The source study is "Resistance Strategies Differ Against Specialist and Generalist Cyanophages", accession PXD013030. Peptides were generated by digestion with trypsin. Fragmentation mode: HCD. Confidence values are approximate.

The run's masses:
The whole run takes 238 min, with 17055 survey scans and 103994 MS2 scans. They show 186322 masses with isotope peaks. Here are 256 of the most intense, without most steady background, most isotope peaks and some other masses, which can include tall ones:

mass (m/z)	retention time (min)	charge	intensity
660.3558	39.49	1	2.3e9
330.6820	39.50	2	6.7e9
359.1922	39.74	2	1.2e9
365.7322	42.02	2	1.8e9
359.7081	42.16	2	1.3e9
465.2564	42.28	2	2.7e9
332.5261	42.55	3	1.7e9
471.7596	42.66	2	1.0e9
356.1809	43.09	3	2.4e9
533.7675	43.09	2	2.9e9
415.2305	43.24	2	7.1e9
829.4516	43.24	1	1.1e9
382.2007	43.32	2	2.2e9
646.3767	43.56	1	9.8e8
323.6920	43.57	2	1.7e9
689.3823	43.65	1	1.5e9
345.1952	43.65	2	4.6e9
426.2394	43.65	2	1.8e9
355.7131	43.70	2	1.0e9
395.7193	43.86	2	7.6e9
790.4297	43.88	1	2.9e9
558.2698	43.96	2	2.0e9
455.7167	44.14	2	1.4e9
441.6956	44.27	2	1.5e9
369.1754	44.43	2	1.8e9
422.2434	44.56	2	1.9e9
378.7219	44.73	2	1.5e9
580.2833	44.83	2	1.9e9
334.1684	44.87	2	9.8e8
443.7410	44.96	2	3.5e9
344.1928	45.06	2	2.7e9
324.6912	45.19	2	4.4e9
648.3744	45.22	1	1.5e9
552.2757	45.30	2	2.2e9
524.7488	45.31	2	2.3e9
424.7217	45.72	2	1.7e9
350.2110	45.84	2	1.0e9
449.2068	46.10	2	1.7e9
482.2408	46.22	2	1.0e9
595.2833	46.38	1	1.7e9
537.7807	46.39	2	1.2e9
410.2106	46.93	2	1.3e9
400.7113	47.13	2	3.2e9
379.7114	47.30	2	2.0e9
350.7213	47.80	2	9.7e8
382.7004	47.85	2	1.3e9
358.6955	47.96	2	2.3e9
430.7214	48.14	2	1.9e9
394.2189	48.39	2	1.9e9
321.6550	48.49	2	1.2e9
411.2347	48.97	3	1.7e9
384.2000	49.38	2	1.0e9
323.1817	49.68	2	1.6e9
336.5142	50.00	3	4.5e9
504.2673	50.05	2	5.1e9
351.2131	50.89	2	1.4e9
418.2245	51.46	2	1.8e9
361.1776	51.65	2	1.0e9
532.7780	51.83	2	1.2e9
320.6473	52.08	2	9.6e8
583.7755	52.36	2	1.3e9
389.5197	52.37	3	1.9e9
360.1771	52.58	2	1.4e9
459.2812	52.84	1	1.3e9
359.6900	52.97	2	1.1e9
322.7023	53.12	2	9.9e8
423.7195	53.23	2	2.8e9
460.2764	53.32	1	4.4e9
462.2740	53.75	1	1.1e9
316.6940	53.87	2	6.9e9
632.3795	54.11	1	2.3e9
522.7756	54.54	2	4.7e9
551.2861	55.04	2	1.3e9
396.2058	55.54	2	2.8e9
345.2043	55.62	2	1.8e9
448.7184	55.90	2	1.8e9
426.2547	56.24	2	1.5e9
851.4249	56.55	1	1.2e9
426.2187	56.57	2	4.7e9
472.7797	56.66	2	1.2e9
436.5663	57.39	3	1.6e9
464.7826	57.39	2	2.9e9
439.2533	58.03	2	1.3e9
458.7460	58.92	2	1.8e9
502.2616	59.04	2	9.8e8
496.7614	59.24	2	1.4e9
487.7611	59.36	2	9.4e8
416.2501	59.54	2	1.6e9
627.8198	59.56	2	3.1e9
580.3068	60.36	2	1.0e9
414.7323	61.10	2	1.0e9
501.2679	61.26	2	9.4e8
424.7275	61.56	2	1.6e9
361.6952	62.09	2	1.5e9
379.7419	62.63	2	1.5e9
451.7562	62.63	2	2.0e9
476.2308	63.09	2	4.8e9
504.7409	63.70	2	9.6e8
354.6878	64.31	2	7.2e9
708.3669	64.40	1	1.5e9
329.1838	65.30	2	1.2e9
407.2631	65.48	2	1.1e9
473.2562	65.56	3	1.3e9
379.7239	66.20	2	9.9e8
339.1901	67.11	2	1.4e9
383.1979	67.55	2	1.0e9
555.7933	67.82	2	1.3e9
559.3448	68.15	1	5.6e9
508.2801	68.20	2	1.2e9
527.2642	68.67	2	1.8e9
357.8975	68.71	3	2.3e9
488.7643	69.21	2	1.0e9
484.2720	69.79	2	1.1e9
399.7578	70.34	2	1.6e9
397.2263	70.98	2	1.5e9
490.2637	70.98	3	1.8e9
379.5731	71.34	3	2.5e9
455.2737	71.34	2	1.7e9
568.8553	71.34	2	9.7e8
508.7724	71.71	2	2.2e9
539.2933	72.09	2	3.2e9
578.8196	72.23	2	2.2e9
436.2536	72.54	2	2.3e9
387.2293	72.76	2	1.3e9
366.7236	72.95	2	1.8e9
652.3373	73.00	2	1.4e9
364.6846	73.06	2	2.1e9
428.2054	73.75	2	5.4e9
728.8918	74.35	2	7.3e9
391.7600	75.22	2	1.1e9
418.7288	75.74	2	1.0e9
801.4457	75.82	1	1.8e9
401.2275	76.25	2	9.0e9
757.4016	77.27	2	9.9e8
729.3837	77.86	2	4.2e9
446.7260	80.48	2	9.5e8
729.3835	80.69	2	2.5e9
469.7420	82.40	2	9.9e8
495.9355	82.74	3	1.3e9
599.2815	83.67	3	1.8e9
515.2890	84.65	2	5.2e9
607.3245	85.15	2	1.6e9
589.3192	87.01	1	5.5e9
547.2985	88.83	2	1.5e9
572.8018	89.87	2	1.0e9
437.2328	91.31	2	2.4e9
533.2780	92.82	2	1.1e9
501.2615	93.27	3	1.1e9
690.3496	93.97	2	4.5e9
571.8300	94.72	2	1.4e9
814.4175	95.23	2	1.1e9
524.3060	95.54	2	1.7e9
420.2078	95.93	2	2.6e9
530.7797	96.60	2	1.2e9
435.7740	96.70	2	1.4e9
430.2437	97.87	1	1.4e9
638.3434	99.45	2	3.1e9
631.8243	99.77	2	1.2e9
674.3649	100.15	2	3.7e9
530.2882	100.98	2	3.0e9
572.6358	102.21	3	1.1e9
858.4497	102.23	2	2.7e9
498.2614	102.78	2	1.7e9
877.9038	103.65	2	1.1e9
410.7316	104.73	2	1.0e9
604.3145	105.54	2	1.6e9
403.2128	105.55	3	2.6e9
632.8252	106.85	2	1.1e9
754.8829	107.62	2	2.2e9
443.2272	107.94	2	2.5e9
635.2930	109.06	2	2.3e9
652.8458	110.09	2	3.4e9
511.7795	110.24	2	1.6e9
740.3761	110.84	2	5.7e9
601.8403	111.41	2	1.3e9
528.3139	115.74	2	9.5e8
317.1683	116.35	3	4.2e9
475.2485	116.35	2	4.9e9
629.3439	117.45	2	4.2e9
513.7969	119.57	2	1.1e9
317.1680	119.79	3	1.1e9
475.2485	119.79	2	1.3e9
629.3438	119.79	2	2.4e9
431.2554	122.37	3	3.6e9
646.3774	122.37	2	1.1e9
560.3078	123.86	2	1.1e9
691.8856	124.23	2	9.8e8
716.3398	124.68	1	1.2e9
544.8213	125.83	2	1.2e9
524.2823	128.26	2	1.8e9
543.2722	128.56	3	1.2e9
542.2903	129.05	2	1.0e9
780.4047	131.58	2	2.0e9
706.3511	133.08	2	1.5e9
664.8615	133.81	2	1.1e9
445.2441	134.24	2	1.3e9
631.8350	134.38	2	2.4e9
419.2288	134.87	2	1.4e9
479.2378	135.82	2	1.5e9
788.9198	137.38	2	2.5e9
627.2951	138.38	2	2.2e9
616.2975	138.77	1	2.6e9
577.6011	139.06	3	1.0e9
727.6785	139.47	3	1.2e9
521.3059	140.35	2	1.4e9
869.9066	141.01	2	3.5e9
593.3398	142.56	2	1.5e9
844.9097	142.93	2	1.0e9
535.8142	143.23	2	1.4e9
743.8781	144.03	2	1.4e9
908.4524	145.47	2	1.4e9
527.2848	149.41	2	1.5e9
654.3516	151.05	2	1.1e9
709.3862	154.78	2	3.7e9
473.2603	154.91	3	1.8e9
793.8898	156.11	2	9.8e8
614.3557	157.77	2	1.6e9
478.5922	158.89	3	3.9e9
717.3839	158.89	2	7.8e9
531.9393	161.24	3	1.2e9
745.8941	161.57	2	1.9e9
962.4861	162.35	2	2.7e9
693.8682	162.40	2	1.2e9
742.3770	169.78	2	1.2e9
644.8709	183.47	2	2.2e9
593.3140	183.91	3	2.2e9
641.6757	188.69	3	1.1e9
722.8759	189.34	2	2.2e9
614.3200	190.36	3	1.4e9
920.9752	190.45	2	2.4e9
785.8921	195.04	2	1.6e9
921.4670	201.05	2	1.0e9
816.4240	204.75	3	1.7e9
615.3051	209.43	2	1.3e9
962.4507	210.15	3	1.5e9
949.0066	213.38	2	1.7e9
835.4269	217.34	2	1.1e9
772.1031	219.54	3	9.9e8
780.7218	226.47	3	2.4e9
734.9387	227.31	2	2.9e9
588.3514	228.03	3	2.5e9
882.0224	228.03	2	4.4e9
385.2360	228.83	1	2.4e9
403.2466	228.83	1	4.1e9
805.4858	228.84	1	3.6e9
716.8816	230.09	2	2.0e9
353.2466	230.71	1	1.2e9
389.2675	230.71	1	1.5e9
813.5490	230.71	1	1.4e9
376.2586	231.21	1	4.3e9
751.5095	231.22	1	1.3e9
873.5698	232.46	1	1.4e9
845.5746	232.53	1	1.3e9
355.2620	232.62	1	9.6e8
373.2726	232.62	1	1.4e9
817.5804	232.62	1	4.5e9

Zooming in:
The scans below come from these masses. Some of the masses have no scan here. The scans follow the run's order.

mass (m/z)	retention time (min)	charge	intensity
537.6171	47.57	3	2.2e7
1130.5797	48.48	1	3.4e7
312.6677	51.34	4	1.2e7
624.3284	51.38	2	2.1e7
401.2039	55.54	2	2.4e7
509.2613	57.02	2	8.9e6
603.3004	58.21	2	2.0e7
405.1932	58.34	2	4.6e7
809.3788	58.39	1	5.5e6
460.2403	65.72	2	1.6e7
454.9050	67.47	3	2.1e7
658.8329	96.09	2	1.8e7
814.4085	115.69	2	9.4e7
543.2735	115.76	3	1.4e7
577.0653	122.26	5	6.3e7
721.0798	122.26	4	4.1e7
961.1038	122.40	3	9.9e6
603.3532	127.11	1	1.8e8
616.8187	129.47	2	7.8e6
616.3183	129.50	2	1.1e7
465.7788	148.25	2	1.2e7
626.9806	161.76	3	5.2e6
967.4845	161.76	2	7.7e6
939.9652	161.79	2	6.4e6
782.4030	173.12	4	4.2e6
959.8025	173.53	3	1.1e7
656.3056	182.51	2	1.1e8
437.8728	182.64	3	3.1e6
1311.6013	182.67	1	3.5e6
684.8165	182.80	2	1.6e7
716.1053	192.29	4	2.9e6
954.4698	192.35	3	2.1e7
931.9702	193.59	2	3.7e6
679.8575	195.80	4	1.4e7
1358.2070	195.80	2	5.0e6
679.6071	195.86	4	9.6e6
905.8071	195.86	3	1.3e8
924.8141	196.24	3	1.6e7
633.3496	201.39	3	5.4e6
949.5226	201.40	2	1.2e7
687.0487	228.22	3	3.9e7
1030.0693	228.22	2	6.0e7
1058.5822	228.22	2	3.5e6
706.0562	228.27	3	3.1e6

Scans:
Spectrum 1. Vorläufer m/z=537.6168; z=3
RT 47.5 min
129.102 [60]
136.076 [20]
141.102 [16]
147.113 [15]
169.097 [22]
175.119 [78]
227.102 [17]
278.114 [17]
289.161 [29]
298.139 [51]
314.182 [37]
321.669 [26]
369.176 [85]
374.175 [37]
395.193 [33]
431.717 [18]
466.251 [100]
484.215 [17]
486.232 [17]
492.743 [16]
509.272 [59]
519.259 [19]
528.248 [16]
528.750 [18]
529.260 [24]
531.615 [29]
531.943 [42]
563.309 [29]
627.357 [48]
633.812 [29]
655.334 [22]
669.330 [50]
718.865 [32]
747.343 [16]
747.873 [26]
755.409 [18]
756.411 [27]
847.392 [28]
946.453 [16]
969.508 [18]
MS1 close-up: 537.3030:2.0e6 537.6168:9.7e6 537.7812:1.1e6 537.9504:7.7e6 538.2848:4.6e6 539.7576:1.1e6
Best hit: VDRDRPSSAPANAVR
Estimated probability: 90%
Fragment annotation:
y1: 175.119
y6: 627.357
y6^2: 314.182
y10: 969.508
y11^2: 563.309
y13^3: 466.251
b4: 486.232
b5^2: 321.669
b9^2: 492.743
b12^2: 633.812
b13^2: 669.330
b14^2: 718.865
y14-17^2: 747.873
parent-18^3: 531.615
parent-17^3: 531.943

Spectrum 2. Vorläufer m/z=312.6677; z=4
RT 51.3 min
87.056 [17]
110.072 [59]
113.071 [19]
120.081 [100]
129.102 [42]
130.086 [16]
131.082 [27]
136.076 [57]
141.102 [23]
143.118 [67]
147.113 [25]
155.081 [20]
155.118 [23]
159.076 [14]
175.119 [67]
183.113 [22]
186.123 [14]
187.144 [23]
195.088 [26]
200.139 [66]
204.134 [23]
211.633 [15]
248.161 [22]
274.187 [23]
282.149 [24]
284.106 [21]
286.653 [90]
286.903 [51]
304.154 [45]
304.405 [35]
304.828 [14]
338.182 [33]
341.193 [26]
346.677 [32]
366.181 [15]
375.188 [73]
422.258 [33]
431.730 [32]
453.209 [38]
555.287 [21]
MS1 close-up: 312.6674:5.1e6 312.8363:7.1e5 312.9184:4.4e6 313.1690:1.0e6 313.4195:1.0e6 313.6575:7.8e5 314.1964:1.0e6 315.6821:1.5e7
Best hit: NIGTIGHVDHGK
Estimated probability: 99%
Fragment annotation:
y1: 147.113
y2: 204.134
y3: 341.193
y5: 555.287
y6^2: 346.677
y7^2: 375.188
y8^2: 431.730
y1-18: 129.102
y1-17: 130.086
y2-18: 186.123
y7-18^2: 366.181
b7-18^2: 338.182
a1: 87.056
a2: 200.139
imm H: 110.072

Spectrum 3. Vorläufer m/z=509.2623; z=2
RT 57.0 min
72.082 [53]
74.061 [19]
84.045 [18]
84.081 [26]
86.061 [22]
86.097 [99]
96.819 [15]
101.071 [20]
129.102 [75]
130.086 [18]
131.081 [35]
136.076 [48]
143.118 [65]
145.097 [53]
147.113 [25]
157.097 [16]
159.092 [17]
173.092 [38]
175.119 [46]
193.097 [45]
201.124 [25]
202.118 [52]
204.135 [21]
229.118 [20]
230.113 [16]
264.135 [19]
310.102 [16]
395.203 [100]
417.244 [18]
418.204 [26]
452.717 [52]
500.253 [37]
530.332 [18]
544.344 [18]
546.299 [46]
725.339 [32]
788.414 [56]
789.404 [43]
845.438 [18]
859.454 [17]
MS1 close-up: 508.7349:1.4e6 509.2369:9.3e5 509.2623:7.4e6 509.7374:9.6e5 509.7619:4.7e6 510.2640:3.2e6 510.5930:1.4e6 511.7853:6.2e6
Best hit: LDGWKQDR
Estimated probability: 90%
Fragment annotation:
y1: 175.119
y3: 418.204
y4: 546.299
y6: 789.404
y6^2: 395.203
y7^2: 452.717
b2: 229.118
a2: 201.124
parent-18^2: 500.253
imm Q-17: 84.045
imm K-17: 84.081
imm L/I: 86.097
imm Q: 101.071
imm W: 159.092

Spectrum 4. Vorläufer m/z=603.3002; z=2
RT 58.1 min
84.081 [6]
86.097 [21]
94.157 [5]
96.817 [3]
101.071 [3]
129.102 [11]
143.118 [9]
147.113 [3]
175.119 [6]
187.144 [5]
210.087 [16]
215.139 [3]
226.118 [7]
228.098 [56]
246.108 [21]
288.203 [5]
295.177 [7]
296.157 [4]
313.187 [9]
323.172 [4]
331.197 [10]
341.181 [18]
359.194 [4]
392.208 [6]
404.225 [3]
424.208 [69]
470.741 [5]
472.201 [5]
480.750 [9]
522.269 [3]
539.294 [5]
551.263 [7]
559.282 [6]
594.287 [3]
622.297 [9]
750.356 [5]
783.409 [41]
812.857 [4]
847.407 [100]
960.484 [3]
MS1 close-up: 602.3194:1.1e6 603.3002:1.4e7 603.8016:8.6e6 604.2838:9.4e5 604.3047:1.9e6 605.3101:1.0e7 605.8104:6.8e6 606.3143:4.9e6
Best hit: GSTLPQAM[Oxidation]ATGR
Estimated probability: 99%
Fragment annotation:
y1: 175.119
y4: 404.225
y5: 551.263
y6: 622.297
y7: 750.356
y8: 847.407
y8^2: 424.208
y9: 960.484
y9^2: 480.750
b3: 246.108
b4: 359.194
y8-64: 783.409
y8-64^2: 392.208
y10-18^2: 522.269
b3-18: 228.098
b4-18: 341.181
a4: 331.197
int. TL-28: 187.144
int. TL: 215.139
int. PQ: 226.118
imm L/I: 86.097
imm Q: 101.071

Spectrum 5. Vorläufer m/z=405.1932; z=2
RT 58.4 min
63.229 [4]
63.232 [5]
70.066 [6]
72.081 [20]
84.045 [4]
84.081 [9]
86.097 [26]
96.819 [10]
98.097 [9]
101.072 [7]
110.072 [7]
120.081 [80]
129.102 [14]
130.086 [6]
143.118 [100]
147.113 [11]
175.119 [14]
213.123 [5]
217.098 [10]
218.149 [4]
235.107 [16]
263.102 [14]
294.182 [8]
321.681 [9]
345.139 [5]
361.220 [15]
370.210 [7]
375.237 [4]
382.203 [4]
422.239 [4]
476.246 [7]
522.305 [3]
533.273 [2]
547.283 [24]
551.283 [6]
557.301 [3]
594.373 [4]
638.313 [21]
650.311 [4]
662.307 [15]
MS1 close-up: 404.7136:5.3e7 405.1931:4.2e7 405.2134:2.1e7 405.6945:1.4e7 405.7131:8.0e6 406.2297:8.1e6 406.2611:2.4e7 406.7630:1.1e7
Best hit: FDADVSR
Estimated probability: 99%
Fragment annotation:
y1: 175.119
y3: 361.220
y4: 476.246
y5: 547.283
y6: 662.307
b2: 263.102
a2: 235.107
imm V: 72.081
imm F: 120.081

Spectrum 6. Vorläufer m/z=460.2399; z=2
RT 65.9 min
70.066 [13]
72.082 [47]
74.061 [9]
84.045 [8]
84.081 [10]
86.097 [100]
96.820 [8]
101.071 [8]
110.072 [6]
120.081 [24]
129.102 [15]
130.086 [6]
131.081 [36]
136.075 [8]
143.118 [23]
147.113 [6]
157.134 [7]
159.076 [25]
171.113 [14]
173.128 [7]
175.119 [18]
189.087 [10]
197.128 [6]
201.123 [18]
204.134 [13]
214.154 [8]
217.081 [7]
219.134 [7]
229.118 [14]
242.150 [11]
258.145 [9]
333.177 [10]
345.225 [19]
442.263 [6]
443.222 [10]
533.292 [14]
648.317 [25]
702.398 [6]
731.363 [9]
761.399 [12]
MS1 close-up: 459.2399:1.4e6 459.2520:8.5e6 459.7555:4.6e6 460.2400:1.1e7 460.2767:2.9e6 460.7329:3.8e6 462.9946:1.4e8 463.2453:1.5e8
Best hit: SAIDSIE[Carbamidomethyl]K
Estimated probability: 70%
Also possible: something else [30%]
Fragment annotation:
y1: 147.113
y2: 333.177
y4: 533.292
y5: 648.317
y6: 761.399
b2: 159.076
y1-18: 129.102
y1-17: 130.086
y4-18^2: 258.145
a2: 131.081
imm K-17: 84.081
imm L/I: 86.097

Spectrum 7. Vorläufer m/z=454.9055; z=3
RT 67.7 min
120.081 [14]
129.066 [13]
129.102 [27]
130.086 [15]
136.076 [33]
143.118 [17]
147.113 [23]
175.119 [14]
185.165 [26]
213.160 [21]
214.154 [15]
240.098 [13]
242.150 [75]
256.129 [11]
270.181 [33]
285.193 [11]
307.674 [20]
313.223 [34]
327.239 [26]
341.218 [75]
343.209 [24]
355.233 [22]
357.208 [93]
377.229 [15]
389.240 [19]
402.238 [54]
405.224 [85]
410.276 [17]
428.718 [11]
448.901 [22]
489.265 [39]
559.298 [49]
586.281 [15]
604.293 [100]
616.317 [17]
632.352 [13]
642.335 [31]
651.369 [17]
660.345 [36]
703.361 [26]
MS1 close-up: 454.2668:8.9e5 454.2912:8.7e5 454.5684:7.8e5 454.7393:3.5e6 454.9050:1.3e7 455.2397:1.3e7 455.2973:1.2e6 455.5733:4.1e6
Best hit: RTFPGTVDSPGTK
Estimated probability: 99%
Fragment annotation:
y1: 147.113
y4: 402.238
y5: 489.265
y6: 604.293
y7: 703.361
b3: 405.224
b5: 559.298
b6: 660.345
y1-18: 129.102
y1-17: 130.086
y6-18: 586.281
b6-18: 642.335
b8-18^2: 428.718
a3: 377.229
a6: 632.352
parent-18^3: 448.901
int. PGT: 256.129
imm F: 120.081

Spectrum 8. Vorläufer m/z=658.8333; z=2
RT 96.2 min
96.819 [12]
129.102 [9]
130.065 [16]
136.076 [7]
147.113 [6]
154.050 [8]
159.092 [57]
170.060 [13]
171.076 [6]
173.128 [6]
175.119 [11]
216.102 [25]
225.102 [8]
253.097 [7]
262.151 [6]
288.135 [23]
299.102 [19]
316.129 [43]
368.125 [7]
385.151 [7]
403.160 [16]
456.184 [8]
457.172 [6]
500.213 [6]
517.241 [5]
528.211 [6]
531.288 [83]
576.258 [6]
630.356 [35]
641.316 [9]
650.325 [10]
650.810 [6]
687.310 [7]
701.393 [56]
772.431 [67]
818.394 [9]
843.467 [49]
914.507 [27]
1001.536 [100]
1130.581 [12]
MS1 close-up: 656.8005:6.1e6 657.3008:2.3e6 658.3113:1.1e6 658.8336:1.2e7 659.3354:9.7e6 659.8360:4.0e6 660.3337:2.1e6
Best hit: WESAAAAVPTGTR
Estimated probability: 99%
Fragment annotation:
y1: 175.119
y5: 531.288
y6: 630.356
y7: 701.393
y8: 772.431
y9: 843.467
y10: 914.507
y11: 1001.536
y12: 1130.581
b2: 316.129
b3: 403.160
b7: 687.310
b3-18: 385.151
b4-18: 456.184
a2: 288.135
parent-17^2: 650.325
imm W: 159.092

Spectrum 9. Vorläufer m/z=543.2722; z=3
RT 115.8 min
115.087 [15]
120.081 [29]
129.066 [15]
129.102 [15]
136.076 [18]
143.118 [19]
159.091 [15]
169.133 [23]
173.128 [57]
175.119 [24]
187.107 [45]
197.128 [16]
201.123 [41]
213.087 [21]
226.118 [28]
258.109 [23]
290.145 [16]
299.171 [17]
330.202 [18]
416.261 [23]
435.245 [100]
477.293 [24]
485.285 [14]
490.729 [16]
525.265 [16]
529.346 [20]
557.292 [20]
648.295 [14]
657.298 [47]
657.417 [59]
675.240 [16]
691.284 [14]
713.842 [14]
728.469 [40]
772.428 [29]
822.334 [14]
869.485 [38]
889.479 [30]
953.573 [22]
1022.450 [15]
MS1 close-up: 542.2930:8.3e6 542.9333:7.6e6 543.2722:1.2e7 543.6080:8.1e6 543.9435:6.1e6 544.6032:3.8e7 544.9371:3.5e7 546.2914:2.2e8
Best hit: AGEAADC[Carbamidomethyl]PQAIGLQVK
Estimated probability: 90%
Fragment annotation:
y7: 728.469
y9: 953.573
y9^2: 477.293
b2: 129.066
b3: 258.109
b7: 675.240
y1-18: 129.102
Likely interfering peptide: DVPDGALAIGR, charge 2, m/z 542.29; its peaks: y1 175.119, y4 416.261, y5 529.346, y8 772.428, y9 869.485

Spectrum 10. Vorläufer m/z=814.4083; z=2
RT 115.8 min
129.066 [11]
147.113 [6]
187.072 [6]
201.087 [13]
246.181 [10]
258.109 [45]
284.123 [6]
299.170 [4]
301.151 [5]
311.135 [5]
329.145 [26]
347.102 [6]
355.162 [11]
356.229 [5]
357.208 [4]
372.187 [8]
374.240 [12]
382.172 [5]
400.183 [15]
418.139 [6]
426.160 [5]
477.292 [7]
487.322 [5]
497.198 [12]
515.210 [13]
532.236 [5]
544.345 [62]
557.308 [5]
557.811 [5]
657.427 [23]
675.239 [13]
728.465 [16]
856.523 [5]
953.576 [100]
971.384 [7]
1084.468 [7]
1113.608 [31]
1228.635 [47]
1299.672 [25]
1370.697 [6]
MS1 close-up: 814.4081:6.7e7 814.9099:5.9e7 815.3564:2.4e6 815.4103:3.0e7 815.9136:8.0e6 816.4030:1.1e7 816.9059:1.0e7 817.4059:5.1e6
The same neutral mass as scan 9, at another charge and at about the same time. Recurring here: that scan's b2, b3, b7, y7, y9 and y9^2.
Best hit: AGEAADC[Carbamidomethyl]PQAIGLQVK
Estimated probability: 99%
Fragment annotation:
y1: 147.113
y2: 246.181
y3: 374.240
y4: 487.322
y5: 544.345
y6: 657.427
y7: 728.465
y8: 856.523
y9: 953.576
y9^2: 477.292
y10: 1113.608
y10^2: 557.308
y11: 1228.635
y12: 1299.672
y13: 1370.697
b2: 129.066
b3: 258.109
b4: 329.145
b5: 400.183
b6: 515.210
b7: 675.239
b10: 971.384
b11: 1084.468
y3-18: 356.229
b4-18: 311.135
b5-18: 382.172
b6-18: 497.198
a4: 301.151
a5: 372.187
int. GE: 187.072
int. EA: 201.087
int. GLQ: 299.170
int. ADC[Carbamidomethyl]: 347.102
int. AADC[Carbamidomethyl]: 418.139
y10^2 isotope: 557.811

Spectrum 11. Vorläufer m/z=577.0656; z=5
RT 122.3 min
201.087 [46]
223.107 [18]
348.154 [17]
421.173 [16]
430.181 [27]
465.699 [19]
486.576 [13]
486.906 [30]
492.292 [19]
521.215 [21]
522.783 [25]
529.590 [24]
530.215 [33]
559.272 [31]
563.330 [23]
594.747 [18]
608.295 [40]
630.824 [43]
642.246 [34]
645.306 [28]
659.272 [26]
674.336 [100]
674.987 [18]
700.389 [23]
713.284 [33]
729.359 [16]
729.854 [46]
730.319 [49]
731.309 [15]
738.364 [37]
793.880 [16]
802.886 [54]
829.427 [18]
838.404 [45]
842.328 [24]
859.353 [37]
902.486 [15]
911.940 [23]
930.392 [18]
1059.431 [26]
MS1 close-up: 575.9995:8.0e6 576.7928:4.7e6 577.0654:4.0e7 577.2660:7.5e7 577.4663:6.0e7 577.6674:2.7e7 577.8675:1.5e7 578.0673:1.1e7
Best hit: QDRDSGAEAEFAEQSSESKEHAGLFR
Estimated probability: 99%
Fragment annotation:
y4: 492.292
y5: 563.330
y6: 700.389
y7: 829.427
y9^2: 522.783
y11^2: 630.824
y12^2: 674.336
y13^2: 738.364
y14^2: 802.886
y15^2: 838.404
y15^3: 559.272
y16^2: 911.940
y16^3: 608.295
y18^3: 674.987
b6: 659.272
b8: 859.353
b8^2: 430.181
b9: 930.392
b9^2: 465.699
b10: 1059.431
b10^2: 530.215
y13-18^2: 729.359
y13-17^2: 729.854
y14-18^2: 793.880
b6-17: 642.246
b7-17: 713.284
b8-17: 842.328
b8-18^2: 421.173
b10-18^2: 521.215
b11-18^2: 594.747
int. AE: 201.087
int. AEF: 348.154

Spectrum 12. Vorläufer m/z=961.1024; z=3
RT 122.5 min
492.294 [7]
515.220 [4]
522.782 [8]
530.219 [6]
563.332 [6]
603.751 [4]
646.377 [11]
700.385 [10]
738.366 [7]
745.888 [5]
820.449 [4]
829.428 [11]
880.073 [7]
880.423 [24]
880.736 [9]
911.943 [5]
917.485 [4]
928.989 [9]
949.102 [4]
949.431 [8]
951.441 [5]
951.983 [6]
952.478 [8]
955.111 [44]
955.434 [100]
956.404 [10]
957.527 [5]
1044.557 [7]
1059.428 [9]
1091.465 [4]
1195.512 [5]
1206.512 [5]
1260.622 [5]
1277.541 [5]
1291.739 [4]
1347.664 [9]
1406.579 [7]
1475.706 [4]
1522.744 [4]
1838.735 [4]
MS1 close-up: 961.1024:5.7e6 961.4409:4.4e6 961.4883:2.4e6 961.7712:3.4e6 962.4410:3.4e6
The same neutral mass as scan 11, at another charge and at about the same time. The peaks in common include that scan's b10^2, y4, y5, y6, y7, y9^2, y13^2 and y16^2.
Best hit: QDRDSGAEAEFAEQSSESKEHAGLFR
Estimated probability: 99%
Fragment annotation:
y4: 492.294
y5: 563.332
y6: 700.385
y7: 829.428
y8: 957.527
y9: 1044.557
y9^2: 522.782
y11: 1260.622
y12: 1347.664
y13: 1475.706
y13^2: 738.366
y16^2: 911.943
y24^3: 880.073
b4: 515.220
b10: 1059.428
b10^2: 530.219
b11: 1206.512
b11^2: 603.751
b12: 1277.541
b13: 1406.579
b20^2: 1091.465
b22^2: 1195.512
parent-18^3: 955.111
parent-17^3: 955.434

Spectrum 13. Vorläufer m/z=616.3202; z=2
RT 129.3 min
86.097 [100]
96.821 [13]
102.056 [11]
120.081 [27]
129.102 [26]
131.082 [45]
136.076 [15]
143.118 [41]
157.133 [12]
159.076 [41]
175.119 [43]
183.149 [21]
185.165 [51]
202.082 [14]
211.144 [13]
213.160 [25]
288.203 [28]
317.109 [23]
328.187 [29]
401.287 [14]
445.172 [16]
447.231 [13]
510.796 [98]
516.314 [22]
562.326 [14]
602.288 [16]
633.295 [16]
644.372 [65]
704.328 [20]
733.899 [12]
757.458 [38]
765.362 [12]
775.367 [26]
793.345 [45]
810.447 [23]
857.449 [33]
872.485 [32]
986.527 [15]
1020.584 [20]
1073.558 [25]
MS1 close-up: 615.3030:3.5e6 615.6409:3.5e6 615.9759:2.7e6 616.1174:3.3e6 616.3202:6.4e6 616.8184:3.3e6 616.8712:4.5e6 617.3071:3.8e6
Best hit: SASNDIQDIIR
Estimated probability: 99%
Fragment annotation:
y1: 175.119
y2: 288.203
y3: 401.287
y4: 516.314
y5: 644.372
y6: 757.458
y7: 872.485
y8: 986.527
y9: 1073.558
b2: 159.076
a2: 131.082
int. SN: 202.082
int. SND: 317.109
imm L/I: 86.097

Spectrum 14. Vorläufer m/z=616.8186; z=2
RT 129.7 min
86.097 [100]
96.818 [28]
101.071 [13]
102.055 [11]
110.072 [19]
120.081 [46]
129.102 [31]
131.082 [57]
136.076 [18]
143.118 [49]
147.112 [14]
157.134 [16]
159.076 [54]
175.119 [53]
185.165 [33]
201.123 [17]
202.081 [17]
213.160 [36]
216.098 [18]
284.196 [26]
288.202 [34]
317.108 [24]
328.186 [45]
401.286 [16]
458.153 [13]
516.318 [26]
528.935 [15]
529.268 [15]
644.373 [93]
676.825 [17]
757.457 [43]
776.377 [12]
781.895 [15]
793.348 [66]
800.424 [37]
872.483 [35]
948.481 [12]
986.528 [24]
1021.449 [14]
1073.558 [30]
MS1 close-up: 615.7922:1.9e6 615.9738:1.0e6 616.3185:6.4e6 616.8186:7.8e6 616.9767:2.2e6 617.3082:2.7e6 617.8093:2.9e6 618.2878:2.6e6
Best hit: SASNDIQDIIR selected as M+1
Estimated probability: 99%
Fragment annotation:
y1: 175.119
y2: 288.202
y3: 401.286
y4: 516.318
y5: 644.373
y6: 757.457
y7: 872.483
y8: 986.528
y9: 1073.558
b2: 159.076
b5-17: 458.153
a2: 131.082
int. SN: 202.081
int. SND: 317.108
imm L/I: 86.097
imm Q: 101.071

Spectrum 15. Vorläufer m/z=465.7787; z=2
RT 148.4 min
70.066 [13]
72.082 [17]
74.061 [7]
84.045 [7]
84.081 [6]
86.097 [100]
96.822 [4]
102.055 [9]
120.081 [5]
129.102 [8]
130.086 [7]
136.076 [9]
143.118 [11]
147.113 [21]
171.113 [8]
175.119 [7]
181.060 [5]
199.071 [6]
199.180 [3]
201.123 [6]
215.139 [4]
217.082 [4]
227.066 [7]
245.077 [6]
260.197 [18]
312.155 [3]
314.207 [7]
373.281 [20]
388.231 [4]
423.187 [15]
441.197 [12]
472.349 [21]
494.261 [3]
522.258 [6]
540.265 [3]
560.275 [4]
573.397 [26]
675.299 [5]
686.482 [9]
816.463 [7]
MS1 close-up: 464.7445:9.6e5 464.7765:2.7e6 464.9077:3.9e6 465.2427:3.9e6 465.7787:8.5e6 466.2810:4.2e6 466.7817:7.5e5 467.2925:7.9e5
Best hit: EDLTVLLK
Estimated probability: 99%
Fragment annotation:
y1: 147.113
y2: 260.197
y3: 373.281
y4: 472.349
y5: 573.397
y6: 686.482
b2: 245.077
y1-18: 129.102
y1-17: 130.086
b2-18: 227.066
b4-18: 441.197
b5-18: 540.265
a1: 102.055
a2: 217.082
int. TV: 201.123
int. LT: 215.139
int. LTV: 314.207
imm V: 72.082
imm T: 74.061
imm E-18: 84.045
imm K-17: 84.081
imm L/I: 86.097

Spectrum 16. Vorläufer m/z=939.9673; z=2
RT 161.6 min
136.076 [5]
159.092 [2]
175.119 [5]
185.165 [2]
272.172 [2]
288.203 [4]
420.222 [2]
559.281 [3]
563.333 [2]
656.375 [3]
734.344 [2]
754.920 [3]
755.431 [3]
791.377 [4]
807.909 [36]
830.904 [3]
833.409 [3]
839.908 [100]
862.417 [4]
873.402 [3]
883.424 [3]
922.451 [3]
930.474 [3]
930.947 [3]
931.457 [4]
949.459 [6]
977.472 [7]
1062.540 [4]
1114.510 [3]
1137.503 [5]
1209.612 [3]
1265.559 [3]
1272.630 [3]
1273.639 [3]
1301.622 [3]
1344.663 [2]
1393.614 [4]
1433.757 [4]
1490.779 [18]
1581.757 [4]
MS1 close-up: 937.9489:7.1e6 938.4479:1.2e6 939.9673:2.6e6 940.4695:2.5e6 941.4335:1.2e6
Best hit: LSPPM[Oxidation]QFLSGSVEESVR
Estimated probability: 99%
Fragment annotation:
y1: 175.119
y9: 949.459
y10: 1062.540
y11: 1209.612
y14: 1581.757
y14^2: 791.377
y15^2: 839.908
y16^2: 883.424
b8: 930.474
y13-17^2: 734.344
y15-64^2: 807.909
y15-18^2: 830.904
parent-17^2: 931.457
Likely interfering peptide: TSWLQQC[Carbamidomethyl]PTMLDASSR, charge 2, m/z 940.93; its peaks: y4 420.222, y9 977.472, y10 1137.503, y11 1265.559, y12 1393.614

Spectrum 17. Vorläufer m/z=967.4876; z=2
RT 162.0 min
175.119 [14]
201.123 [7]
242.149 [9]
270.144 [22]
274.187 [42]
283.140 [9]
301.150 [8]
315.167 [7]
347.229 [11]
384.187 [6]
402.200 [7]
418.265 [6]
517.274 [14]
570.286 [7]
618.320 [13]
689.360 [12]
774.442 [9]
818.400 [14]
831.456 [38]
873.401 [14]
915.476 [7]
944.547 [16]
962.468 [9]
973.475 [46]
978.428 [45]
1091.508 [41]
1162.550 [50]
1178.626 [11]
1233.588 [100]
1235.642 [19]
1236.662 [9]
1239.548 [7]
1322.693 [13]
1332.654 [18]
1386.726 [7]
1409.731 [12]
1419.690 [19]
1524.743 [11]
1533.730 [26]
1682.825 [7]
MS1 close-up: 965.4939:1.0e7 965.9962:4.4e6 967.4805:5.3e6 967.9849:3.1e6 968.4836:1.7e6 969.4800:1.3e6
Best hit: ISSINSVAALC[Carbamidomethyl]EATGADVR
Estimated probability: 99%
Fragment annotation:
y1: 175.119
y2: 274.187
y5: 517.274
y6: 618.320
y7: 689.360
y8: 818.400
y9: 978.428
y10: 1091.508
y11: 1162.550
y12: 1233.588
y13: 1332.654
y14: 1419.690
y15: 1533.730
b2: 201.123
b3-18: 270.144
int. VAA: 242.149
int. NSV-18: 283.140
int. NSV: 301.150
int. SIN: 315.167
int. SSIN: 402.200

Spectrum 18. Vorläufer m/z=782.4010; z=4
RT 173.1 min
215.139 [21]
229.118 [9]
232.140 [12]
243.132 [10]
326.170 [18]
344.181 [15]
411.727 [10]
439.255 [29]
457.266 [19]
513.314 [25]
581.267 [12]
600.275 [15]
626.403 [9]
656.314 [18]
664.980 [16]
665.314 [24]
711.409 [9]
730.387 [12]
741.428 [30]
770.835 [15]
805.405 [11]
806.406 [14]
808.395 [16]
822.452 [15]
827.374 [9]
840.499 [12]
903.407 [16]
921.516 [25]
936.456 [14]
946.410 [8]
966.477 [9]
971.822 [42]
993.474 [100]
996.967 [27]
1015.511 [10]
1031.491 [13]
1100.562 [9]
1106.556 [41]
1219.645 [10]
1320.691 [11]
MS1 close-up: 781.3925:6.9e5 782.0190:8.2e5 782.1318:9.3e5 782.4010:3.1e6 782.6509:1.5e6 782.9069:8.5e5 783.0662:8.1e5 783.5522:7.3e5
Best hit: VLPELRPTGAVPLELPDHC[Carbamidomethyl]PEC[Carbamidomethyl]GSNLVR selected as M+1
Estimated probability: 90%
Fragment annotation:
y7: 805.405
y9: 1031.491
y13^2: 770.835
y14^2: 827.374
y17^2: 996.967
y17^3: 664.980
y26^3: 971.822
b4: 439.255
int. LPD: 326.170
y17^3 isotope: 665.314
y7 isotope: 806.406

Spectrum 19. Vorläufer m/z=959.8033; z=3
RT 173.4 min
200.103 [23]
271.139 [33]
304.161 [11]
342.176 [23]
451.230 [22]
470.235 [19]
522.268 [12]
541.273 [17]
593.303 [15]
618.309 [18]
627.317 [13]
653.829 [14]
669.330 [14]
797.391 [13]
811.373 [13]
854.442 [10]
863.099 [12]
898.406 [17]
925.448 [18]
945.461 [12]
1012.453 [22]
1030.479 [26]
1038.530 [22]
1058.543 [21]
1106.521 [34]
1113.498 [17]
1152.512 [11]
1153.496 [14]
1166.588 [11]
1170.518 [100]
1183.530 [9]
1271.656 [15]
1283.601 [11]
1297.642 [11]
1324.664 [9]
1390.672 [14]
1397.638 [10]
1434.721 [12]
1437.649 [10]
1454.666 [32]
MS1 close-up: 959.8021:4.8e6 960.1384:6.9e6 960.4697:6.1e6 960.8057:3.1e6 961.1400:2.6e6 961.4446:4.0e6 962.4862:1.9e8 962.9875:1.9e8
Best hit: AQAAQAQQQLQSAVGNIGTNSAM[Oxidation]AAFER
Estimated probability: 99%
Fragment annotation:
y2: 304.161
y3: 451.230
y4: 522.268
y5: 593.303
y7: 811.373
y8: 898.406
y9: 1012.453
y10: 1113.498
y11: 1170.518
y12: 1283.601
y13: 1397.638
y14: 1454.666
b2: 200.103
b3: 271.139
b4: 342.176
b5: 470.235
b6: 541.273
b7: 669.330
b8: 797.391
b9: 925.448
b10: 1038.530
b11: 1166.588
b13: 1324.664
y11-64: 1106.521
y11-18: 1152.512
y11-17: 1153.496
y14-64: 1390.672
y14-17: 1437.649

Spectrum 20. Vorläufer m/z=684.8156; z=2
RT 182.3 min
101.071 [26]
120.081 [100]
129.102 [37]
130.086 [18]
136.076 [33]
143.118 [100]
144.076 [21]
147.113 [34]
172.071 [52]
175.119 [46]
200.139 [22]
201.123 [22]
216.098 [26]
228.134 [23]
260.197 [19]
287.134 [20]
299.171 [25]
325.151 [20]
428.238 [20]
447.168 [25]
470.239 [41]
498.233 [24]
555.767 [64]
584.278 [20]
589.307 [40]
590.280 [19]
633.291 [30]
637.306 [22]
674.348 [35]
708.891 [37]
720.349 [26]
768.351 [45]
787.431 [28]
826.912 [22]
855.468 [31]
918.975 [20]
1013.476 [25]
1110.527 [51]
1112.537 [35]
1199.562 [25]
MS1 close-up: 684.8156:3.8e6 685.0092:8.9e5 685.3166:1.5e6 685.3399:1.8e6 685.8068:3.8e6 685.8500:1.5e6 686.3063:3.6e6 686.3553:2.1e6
Best hit: none found

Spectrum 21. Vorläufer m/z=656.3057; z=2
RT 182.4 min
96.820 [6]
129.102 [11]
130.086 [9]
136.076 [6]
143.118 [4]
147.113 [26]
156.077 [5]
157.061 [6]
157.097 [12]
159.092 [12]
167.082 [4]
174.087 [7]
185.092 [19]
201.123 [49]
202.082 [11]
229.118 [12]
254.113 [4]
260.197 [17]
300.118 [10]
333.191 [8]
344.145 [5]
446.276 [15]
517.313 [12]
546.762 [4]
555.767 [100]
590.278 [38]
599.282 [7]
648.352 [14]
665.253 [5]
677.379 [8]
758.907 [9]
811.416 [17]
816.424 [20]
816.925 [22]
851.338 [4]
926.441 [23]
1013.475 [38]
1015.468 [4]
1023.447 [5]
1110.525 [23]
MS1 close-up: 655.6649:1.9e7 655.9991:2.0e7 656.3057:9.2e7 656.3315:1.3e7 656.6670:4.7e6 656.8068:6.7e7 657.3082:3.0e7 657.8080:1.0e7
Best hit: GGSPSDYMAWLK
Estimated probability: 99%
Fragment annotation:
y1: 147.113
y2: 260.197
y3: 446.276
y4: 517.313
y5: 648.352
y6: 811.416
y7: 926.441
y8: 1013.475
y9: 1110.525
y9^2: 555.767
y10^2: 599.282
b3: 202.082
y1-18: 129.102
y1-17: 130.086
y9-18^2: 546.762
y10-18^2: 590.278
a3: 174.087
int. SP-28: 157.097
int. SP-18: 167.082
int. SP: 185.092
int. PSD: 300.118
imm Y: 136.076
imm W: 159.092

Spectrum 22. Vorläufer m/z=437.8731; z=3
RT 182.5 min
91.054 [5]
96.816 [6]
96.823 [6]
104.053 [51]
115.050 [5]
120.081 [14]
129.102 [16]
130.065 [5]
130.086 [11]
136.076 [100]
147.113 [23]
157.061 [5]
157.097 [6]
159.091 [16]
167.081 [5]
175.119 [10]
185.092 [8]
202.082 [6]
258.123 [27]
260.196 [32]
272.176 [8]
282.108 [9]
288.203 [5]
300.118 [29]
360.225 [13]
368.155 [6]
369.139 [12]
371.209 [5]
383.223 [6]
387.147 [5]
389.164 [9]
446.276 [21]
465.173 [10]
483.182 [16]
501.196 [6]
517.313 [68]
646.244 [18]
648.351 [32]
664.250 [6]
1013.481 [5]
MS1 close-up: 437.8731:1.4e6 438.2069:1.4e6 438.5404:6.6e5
Same neutral mass as scan 21, in a different charge state and at about the same time. Shared peaks include scan 21's b3, y1, y2, y3, y4, y5 and y8.
Best hit: GGSPSDYMAWLK
Estimated probability: 99%
Fragment annotation:
y1: 147.113
y2: 260.196
y3: 446.276
y4: 517.313
y5: 648.351
y8: 1013.481
b2: 115.050
b3: 202.082
b6: 501.196
b7: 664.250
y1-18: 129.102
y1-17: 130.086
b5-18: 368.155
b6-18: 483.182
b7-18: 646.244
int. SP-28: 157.097
int. SP-18: 167.081
int. SP: 185.092
int. AW: 258.123
int. PSD-18: 282.108
int. PSD: 300.118
int. AWL: 371.209
int. SPSD: 387.147
int. MAW: 389.164
imm M: 104.053
imm Y: 136.076
imm W: 159.091

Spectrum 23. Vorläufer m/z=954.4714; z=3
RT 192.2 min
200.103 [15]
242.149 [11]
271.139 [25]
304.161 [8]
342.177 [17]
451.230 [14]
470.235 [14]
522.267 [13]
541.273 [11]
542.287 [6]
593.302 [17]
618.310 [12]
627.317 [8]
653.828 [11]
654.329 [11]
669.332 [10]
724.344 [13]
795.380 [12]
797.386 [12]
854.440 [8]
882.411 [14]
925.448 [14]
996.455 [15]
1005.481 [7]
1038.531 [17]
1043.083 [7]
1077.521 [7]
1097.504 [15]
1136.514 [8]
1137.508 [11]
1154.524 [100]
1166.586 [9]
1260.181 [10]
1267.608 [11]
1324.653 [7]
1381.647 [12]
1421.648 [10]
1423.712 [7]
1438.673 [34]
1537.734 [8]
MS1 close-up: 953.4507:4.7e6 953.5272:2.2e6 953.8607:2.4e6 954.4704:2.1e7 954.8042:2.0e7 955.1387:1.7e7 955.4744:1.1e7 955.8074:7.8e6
Relative to scan 19, this peptide measures about 16.00 Da lighter. Shared peaks include that scan's b9, b10, b11, b13, y2, y3, y4 and y5. Moved by the same mass: that scan's y7 to 795.380, y8 to 882.411, y9 to 996.455, y10 to 1097.504, y11 to 1154.524.
Best hit: AQAAQAQQQLQSAVGNIGTNSAMAAFER
Estimated probability: 99%
Fragment annotation:
y2: 304.161
y3: 451.230
y4: 522.267
y5: 593.302
y6: 724.344
y7: 795.380
y8: 882.411
y9: 996.455
y10: 1097.504
y11: 1154.524
y12: 1267.608
y13: 1381.647
y14: 1438.673
y15: 1537.734
b2: 200.103
b3: 271.139
b4: 342.177
b5: 470.235
b6: 541.273
b7: 669.332
b8: 797.386
b9: 925.448
b10: 1038.531
b11: 1166.586
b13: 1324.653
y11-18: 1136.514
y14-17: 1421.648
int. QL: 242.149
y11-18 isotope: 1137.508

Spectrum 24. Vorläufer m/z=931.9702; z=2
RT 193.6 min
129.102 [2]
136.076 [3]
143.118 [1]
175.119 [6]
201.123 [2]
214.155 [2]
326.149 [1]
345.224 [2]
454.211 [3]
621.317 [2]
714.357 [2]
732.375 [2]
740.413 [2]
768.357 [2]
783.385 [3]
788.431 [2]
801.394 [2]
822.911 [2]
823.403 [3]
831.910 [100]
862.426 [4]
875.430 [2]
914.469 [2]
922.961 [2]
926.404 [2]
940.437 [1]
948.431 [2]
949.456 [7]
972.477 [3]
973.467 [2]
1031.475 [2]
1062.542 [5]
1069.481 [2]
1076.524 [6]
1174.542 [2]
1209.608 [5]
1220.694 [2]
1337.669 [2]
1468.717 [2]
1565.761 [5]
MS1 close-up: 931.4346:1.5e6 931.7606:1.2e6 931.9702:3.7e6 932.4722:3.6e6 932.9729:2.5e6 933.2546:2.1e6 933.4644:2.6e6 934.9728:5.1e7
Relative to scan 16, this peptide measures about 15.99 Da lighter. Recurring here: that scan's y1, y9, y10 and y11. Moved by the same mass, divided by the ion's charge: scan 16's y14 to 1565.761, y14^2 to 783.385, y15^2 to 831.910, y16^2 to 875.430.
Best hit: LSPPMQFLSGSVEESVR
Estimated probability: 99%
Fragment annotation:
y1: 175.119
y8: 862.426
y9: 949.456
y10: 1062.542
y11: 1209.608
y12: 1337.669
y13: 1468.717
y14: 1565.761
y14^2: 783.385
y15^2: 831.910
y16^2: 875.430
b2: 201.123
b7: 801.394
y15-18^2: 822.911
y15-17^2: 823.403
parent-18^2: 922.961
int. PPMQ: 454.211

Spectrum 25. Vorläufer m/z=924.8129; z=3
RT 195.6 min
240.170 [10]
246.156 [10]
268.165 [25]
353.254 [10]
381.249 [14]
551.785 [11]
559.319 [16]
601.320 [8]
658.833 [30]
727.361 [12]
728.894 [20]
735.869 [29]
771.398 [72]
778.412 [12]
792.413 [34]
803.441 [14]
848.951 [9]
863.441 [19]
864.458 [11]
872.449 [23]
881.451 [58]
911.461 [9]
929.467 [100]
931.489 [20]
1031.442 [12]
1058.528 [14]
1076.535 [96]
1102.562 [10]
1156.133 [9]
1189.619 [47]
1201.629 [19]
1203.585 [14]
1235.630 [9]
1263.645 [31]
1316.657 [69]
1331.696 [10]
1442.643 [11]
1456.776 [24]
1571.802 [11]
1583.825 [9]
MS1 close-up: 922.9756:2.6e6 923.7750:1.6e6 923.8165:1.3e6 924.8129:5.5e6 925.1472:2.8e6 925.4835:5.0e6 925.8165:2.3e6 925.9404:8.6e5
Best hit: LPEH[Carbamidomethyl]IGVQGNVDPGLLFGTPDAIEAR
Estimated probability: 20%
Also possible: [Carbamidomethyl]-LPEHIGVQGNVDPGLLFGTPDAIEAR [10%]; LPE[Carbamidomethyl]HIGVQGNVDPGLLFGTPDAIEAR [5%]; something else [65%]
Same sequence; the site is what is uncertain.
Fragment annotation for the first candidate:
y2: 246.156
y5: 559.319
y7: 771.398
y8: 872.449
y9: 929.467
y10: 1076.535
y11: 1189.619
y14: 1456.776
y14^2: 728.894
y15: 1571.802
b7: 803.441
b10: 1102.562
b10^2: 551.785
b11: 1201.629
b11^2: 601.320
b12: 1316.657
b12^2: 658.833
b14^2: 735.869
b15: 1583.825
b15^2: 792.413
b16^2: 848.951
y9-18: 911.461
y10-18: 1058.528
b14-17^2: 727.361
int. PGL: 268.165
int. PGLL: 381.249

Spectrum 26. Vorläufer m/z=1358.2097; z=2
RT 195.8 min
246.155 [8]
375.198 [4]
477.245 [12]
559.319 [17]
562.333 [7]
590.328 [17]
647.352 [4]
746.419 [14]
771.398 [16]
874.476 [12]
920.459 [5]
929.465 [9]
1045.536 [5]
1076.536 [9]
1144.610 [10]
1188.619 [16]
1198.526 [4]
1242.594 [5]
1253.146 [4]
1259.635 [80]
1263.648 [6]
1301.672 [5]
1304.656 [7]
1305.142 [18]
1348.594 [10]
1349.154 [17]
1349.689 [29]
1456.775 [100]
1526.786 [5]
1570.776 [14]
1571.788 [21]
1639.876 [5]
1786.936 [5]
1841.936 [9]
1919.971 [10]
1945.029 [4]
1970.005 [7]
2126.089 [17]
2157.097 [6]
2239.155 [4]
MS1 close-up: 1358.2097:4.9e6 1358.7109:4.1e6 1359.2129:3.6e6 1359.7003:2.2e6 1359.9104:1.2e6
Best hit: LPEHIGVQGNVDPGLLFGTPDAIEAR
Estimated probability: 99%
Fragment annotation:
y2: 246.155
y3: 375.198
y5: 559.319
y7: 771.398
y9: 929.465
y10: 1076.536
y14: 1456.775
y15: 1571.788
y18: 1841.936
y19: 1970.005
y21: 2126.089
y22: 2239.155
y23^2: 1188.619
y24^2: 1253.146
y25^2: 1301.672
b4: 477.245
b5: 590.328
b6: 647.352
b7: 746.419
b8: 874.476
b10: 1045.536
b11: 1144.610
b12: 1259.635
b15: 1526.786
b16: 1639.876
b17: 1786.936
b19: 1945.029
b21: 2157.097
a5: 562.333
parent-17^2: 1349.689

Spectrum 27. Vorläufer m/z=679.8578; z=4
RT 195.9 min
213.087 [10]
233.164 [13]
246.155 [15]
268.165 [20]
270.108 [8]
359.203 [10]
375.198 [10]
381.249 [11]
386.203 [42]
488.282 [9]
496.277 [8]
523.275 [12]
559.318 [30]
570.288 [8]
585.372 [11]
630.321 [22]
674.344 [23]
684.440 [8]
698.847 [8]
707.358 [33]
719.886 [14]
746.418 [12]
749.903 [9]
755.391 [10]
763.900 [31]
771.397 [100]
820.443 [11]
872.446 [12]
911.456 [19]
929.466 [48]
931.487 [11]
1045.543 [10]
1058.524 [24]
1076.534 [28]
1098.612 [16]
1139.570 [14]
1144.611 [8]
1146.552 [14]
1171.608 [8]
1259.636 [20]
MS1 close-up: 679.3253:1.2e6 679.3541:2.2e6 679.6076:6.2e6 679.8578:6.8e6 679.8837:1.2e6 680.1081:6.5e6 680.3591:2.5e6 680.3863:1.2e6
Best hit: LPEHIGVQGNVDPGLLFGTPDAIEAR selected as M+1
Estimated probability: 99%
Fragment annotation:
y2: 246.155
y3: 375.198
y4: 488.282
y5: 559.318
y6: 674.344
y7: 771.397
y7^2: 386.203
y8: 872.446
y9: 929.466
y10: 1076.534
b7: 746.418
b10: 1045.543
b10^2: 523.275
b11: 1144.611
b12: 1259.636
b12^2: 630.321
b14^2: 707.358
b15^2: 763.900
b16^2: 820.443
y9-18: 911.456
y10-18: 1058.524
y11-18: 1171.608
y14-18^2: 719.886
b14-17^2: 698.847
b15-17^2: 755.391
int. DP: 213.087
int. PGL: 268.165
int. DPG: 270.108
int. PGLL: 381.249

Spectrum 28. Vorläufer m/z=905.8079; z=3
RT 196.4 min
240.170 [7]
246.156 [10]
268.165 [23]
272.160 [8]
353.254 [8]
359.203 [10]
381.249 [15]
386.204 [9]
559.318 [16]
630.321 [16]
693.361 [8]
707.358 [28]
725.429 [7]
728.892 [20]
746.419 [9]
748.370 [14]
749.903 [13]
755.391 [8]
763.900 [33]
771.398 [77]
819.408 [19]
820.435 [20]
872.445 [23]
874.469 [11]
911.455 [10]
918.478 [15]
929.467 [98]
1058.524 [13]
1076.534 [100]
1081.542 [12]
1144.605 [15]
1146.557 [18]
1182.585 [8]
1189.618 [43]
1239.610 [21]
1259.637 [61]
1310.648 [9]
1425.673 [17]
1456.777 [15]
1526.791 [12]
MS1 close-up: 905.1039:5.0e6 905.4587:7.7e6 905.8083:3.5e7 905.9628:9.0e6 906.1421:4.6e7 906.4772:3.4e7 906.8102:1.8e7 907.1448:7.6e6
The same neutral mass as scan 26, at another charge. Shared peaks include that scan's b12, b15, y2, y5, y7, y9, y10 and y14.
Best hit: LPEHIGVQGNVDPGLLFGTPDAIEAR
Estimated probability: 90%
Fragment annotation:
y2: 246.156
y5: 559.318
y7: 771.398
y7^2: 386.204
y8: 872.445
y9: 929.467
y10: 1076.534
y11: 1189.618
y14: 1456.777
y14^2: 728.892
b7: 746.419
b8: 874.469
b11: 1144.605
b12: 1259.637
b12^2: 630.321
b14^2: 707.358
b15: 1526.791
b15^2: 763.900
b16^2: 820.435
y9-18: 911.455
y10-18: 1058.524
b15-17^2: 755.391
int. PGL: 268.165
int. PGLL: 381.249

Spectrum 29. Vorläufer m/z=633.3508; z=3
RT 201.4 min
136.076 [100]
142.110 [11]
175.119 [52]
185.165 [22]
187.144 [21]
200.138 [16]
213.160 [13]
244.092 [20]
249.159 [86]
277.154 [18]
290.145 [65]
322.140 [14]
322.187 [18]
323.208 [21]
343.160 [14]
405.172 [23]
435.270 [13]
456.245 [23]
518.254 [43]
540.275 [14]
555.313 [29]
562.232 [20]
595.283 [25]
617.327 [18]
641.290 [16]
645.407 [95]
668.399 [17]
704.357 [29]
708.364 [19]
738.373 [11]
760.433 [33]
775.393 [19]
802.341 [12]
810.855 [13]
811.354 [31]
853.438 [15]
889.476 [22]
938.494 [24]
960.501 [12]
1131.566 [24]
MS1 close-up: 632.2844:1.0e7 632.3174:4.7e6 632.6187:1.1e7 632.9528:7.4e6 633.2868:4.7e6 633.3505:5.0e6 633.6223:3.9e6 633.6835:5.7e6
Best hit: VLDQVIVGNAEDPLLFR
Estimated probability: 99%
Fragment annotation:
y1: 175.119
y2: 322.187
y3: 435.270
y5: 645.407
y5^2: 323.208
y6: 760.433
y7: 889.476
b2: 213.160
b4: 456.245
b5: 555.313
b6: 668.399
a2: 185.165
int. DQV: 343.160

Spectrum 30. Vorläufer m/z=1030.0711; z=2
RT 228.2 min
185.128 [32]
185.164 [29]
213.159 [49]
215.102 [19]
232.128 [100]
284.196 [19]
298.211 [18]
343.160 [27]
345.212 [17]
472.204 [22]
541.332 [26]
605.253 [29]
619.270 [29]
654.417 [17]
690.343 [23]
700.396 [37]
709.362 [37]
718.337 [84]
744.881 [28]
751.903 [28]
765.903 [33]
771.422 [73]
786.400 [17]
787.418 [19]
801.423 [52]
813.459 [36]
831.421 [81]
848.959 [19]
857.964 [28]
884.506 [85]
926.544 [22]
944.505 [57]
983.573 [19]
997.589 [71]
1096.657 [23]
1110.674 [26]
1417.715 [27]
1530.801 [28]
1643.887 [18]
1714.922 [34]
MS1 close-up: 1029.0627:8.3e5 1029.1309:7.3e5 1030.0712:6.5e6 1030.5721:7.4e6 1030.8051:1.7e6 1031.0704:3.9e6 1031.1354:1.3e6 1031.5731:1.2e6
Best hit: LGGDEFVLLTEKDILAIVN
Estimated probability: 99%
Fragment annotation:
y2: 232.128
y3: 345.212
b4: 343.160
b5: 472.204
b6: 619.270
b7: 718.337
b8: 831.421
b9: 944.505
b13: 1417.715
b13^2: 709.362
b14: 1530.801
b14^2: 765.903
b15: 1643.887
b16: 1714.922
b16^2: 857.964
y2-17: 215.102
b16-18^2: 848.959
a7: 690.343
int. LA: 185.128
int. VL-28: 185.164
int. VL: 213.159
int. AIV: 284.196
int. ILA: 298.211

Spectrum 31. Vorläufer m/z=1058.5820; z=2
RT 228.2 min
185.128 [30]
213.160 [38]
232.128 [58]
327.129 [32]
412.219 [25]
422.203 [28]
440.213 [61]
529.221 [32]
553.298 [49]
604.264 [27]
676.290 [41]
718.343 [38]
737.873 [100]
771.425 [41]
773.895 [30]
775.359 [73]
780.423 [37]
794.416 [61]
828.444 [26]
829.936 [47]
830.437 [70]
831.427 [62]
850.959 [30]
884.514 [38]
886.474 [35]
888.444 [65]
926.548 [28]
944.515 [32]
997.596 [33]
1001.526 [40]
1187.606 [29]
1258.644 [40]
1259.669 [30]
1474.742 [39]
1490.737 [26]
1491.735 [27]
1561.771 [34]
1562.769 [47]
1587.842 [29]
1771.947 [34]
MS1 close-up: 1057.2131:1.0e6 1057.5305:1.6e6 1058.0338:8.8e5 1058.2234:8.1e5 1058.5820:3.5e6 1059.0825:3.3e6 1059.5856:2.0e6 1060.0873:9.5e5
Best hit: [Carbamidomethyl]-LGGDEFVLLTEKDILAIVN
Estimated probability: 20%
Also possible: LGGD[Carbamidomethyl]EFVLLTEKDILAIVN [20%]; LGGDE[Carbamidomethyl]FVLLTEKDILAIVN [20%]; something else [40%]
Same sequence; the site is what is uncertain.
Fragment annotation for the first candidate:
y2: 232.128
b5: 529.221
b6: 676.290
b7: 775.359
b8: 888.444
b9: 1001.526
b13: 1474.742
b13^2: 737.873
b14: 1587.842
b14^2: 794.416
b15^2: 850.959
b16: 1771.947
b16^2: 886.474

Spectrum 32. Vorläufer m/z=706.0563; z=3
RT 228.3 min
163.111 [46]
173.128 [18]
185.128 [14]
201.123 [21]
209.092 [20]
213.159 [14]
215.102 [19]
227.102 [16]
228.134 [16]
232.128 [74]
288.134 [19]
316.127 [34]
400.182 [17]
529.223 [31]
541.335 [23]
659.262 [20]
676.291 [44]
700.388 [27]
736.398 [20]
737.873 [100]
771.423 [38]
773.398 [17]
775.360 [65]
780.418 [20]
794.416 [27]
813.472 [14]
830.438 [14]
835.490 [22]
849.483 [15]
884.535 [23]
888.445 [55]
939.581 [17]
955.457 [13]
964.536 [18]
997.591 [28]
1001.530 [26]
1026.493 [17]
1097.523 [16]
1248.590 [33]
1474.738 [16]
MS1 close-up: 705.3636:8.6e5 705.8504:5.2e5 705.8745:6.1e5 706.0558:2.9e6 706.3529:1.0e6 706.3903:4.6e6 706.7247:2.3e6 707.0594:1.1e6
Compared with scan 30, the neutral mass is about 57.02 Da heavier. Shared peaks include that scan's y2. Moved by the same mass: that scan's b4 to 400.182, b5 to 529.223, b6 to 676.291, b7 to 775.360, b8 to 888.445.
Best hit: [Carbamidomethyl]-LGGDEFVLLTEKDILAIVN
Estimated probability: 70%
Also possible: something else [30%]
Fragment annotation:
y2: 232.128
b2: 228.134
b4: 400.182
b5: 529.223
b6: 676.291
b7: 775.360
b8: 888.445
b9: 1001.530
b13: 1474.738
b13^2: 737.873
b14^2: 794.416
y2-17: 215.102
int. LA: 185.128
int. VL: 213.159

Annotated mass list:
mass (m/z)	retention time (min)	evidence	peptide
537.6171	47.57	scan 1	VDRDRPSSAPANAVR
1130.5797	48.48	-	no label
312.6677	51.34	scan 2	NIGTIGHVDHGK
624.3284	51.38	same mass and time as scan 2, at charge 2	NIGTIGHVDHGK
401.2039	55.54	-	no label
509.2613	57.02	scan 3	LDGWKQDR
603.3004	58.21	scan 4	GSTLPQAM[Oxidation]ATGR
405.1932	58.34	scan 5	FDADVSR
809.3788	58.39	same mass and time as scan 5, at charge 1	FDADVSR
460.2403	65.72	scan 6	SAIDSIE[Carbamidomethyl]K (uncertain)
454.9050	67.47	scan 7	RTFPGTVDSPGTK
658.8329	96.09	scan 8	WESAAAAVPTGTR
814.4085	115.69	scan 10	AGEAADC[Carbamidomethyl]PQAIGLQVK
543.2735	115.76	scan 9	AGEAADC[Carbamidomethyl]PQAIGLQVK
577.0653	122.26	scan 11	QDRDSGAEAEFAEQSSESKEHAGLFR
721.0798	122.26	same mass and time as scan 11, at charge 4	QDRDSGAEAEFAEQSSESKEHAGLFR
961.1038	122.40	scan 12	QDRDSGAEAEFAEQSSESKEHAGLFR
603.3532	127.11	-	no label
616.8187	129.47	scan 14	SASNDIQDIIR selected as M+1
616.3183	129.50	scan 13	SASNDIQDIIR
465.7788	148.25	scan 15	EDLTVLLK
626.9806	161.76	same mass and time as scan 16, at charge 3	LSPPM[Oxidation]QFLSGSVEESVR
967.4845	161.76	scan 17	ISSINSVAALC[Carbamidomethyl]EATGADVR
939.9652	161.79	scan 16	LSPPM[Oxidation]QFLSGSVEESVR
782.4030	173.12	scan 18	VLPELRPTGAVPLELPDHC[Carbamidomethyl]PEC[Carbamidomethyl]GSNLVR selected as M+1
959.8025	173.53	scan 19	AQAAQAQQQLQSAVGNIGTNSAM[Oxidation]AAFER
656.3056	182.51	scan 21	GGSPSDYMAWLK
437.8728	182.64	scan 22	GGSPSDYMAWLK
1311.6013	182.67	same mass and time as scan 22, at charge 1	GGSPSDYMAWLK
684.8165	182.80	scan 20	no label
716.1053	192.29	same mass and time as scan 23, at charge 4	AQAAQAQQQLQSAVGNIGTNSAMAAFER
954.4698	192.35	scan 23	AQAAQAQQQLQSAVGNIGTNSAMAAFER
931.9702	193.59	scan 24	LSPPMQFLSGSVEESVR
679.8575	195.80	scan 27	LPEHIGVQGNVDPGLLFGTPDAIEAR selected as M+1
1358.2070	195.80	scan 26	LPEHIGVQGNVDPGLLFGTPDAIEAR
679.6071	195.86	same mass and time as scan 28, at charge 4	LPEHIGVQGNVDPGLLFGTPDAIEAR
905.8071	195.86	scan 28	LPEHIGVQGNVDPGLLFGTPDAIEAR
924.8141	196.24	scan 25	LPEH[Carbamidomethyl]IGVQGNVDPGLLFGTPDAIEAR (only a guess)
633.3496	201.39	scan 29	VLDQVIVGNAEDPLLFR
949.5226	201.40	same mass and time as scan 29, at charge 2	VLDQVIVGNAEDPLLFR
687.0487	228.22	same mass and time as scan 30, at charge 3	LGGDEFVLLTEKDILAIVN
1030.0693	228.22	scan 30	LGGDEFVLLTEKDILAIVN
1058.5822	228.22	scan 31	[Carbamidomethyl]-LGGDEFVLLTEKDILAIVN (only a guess)
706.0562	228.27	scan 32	[Carbamidomethyl]-LGGDEFVLLTEKDILAIVN (uncertain)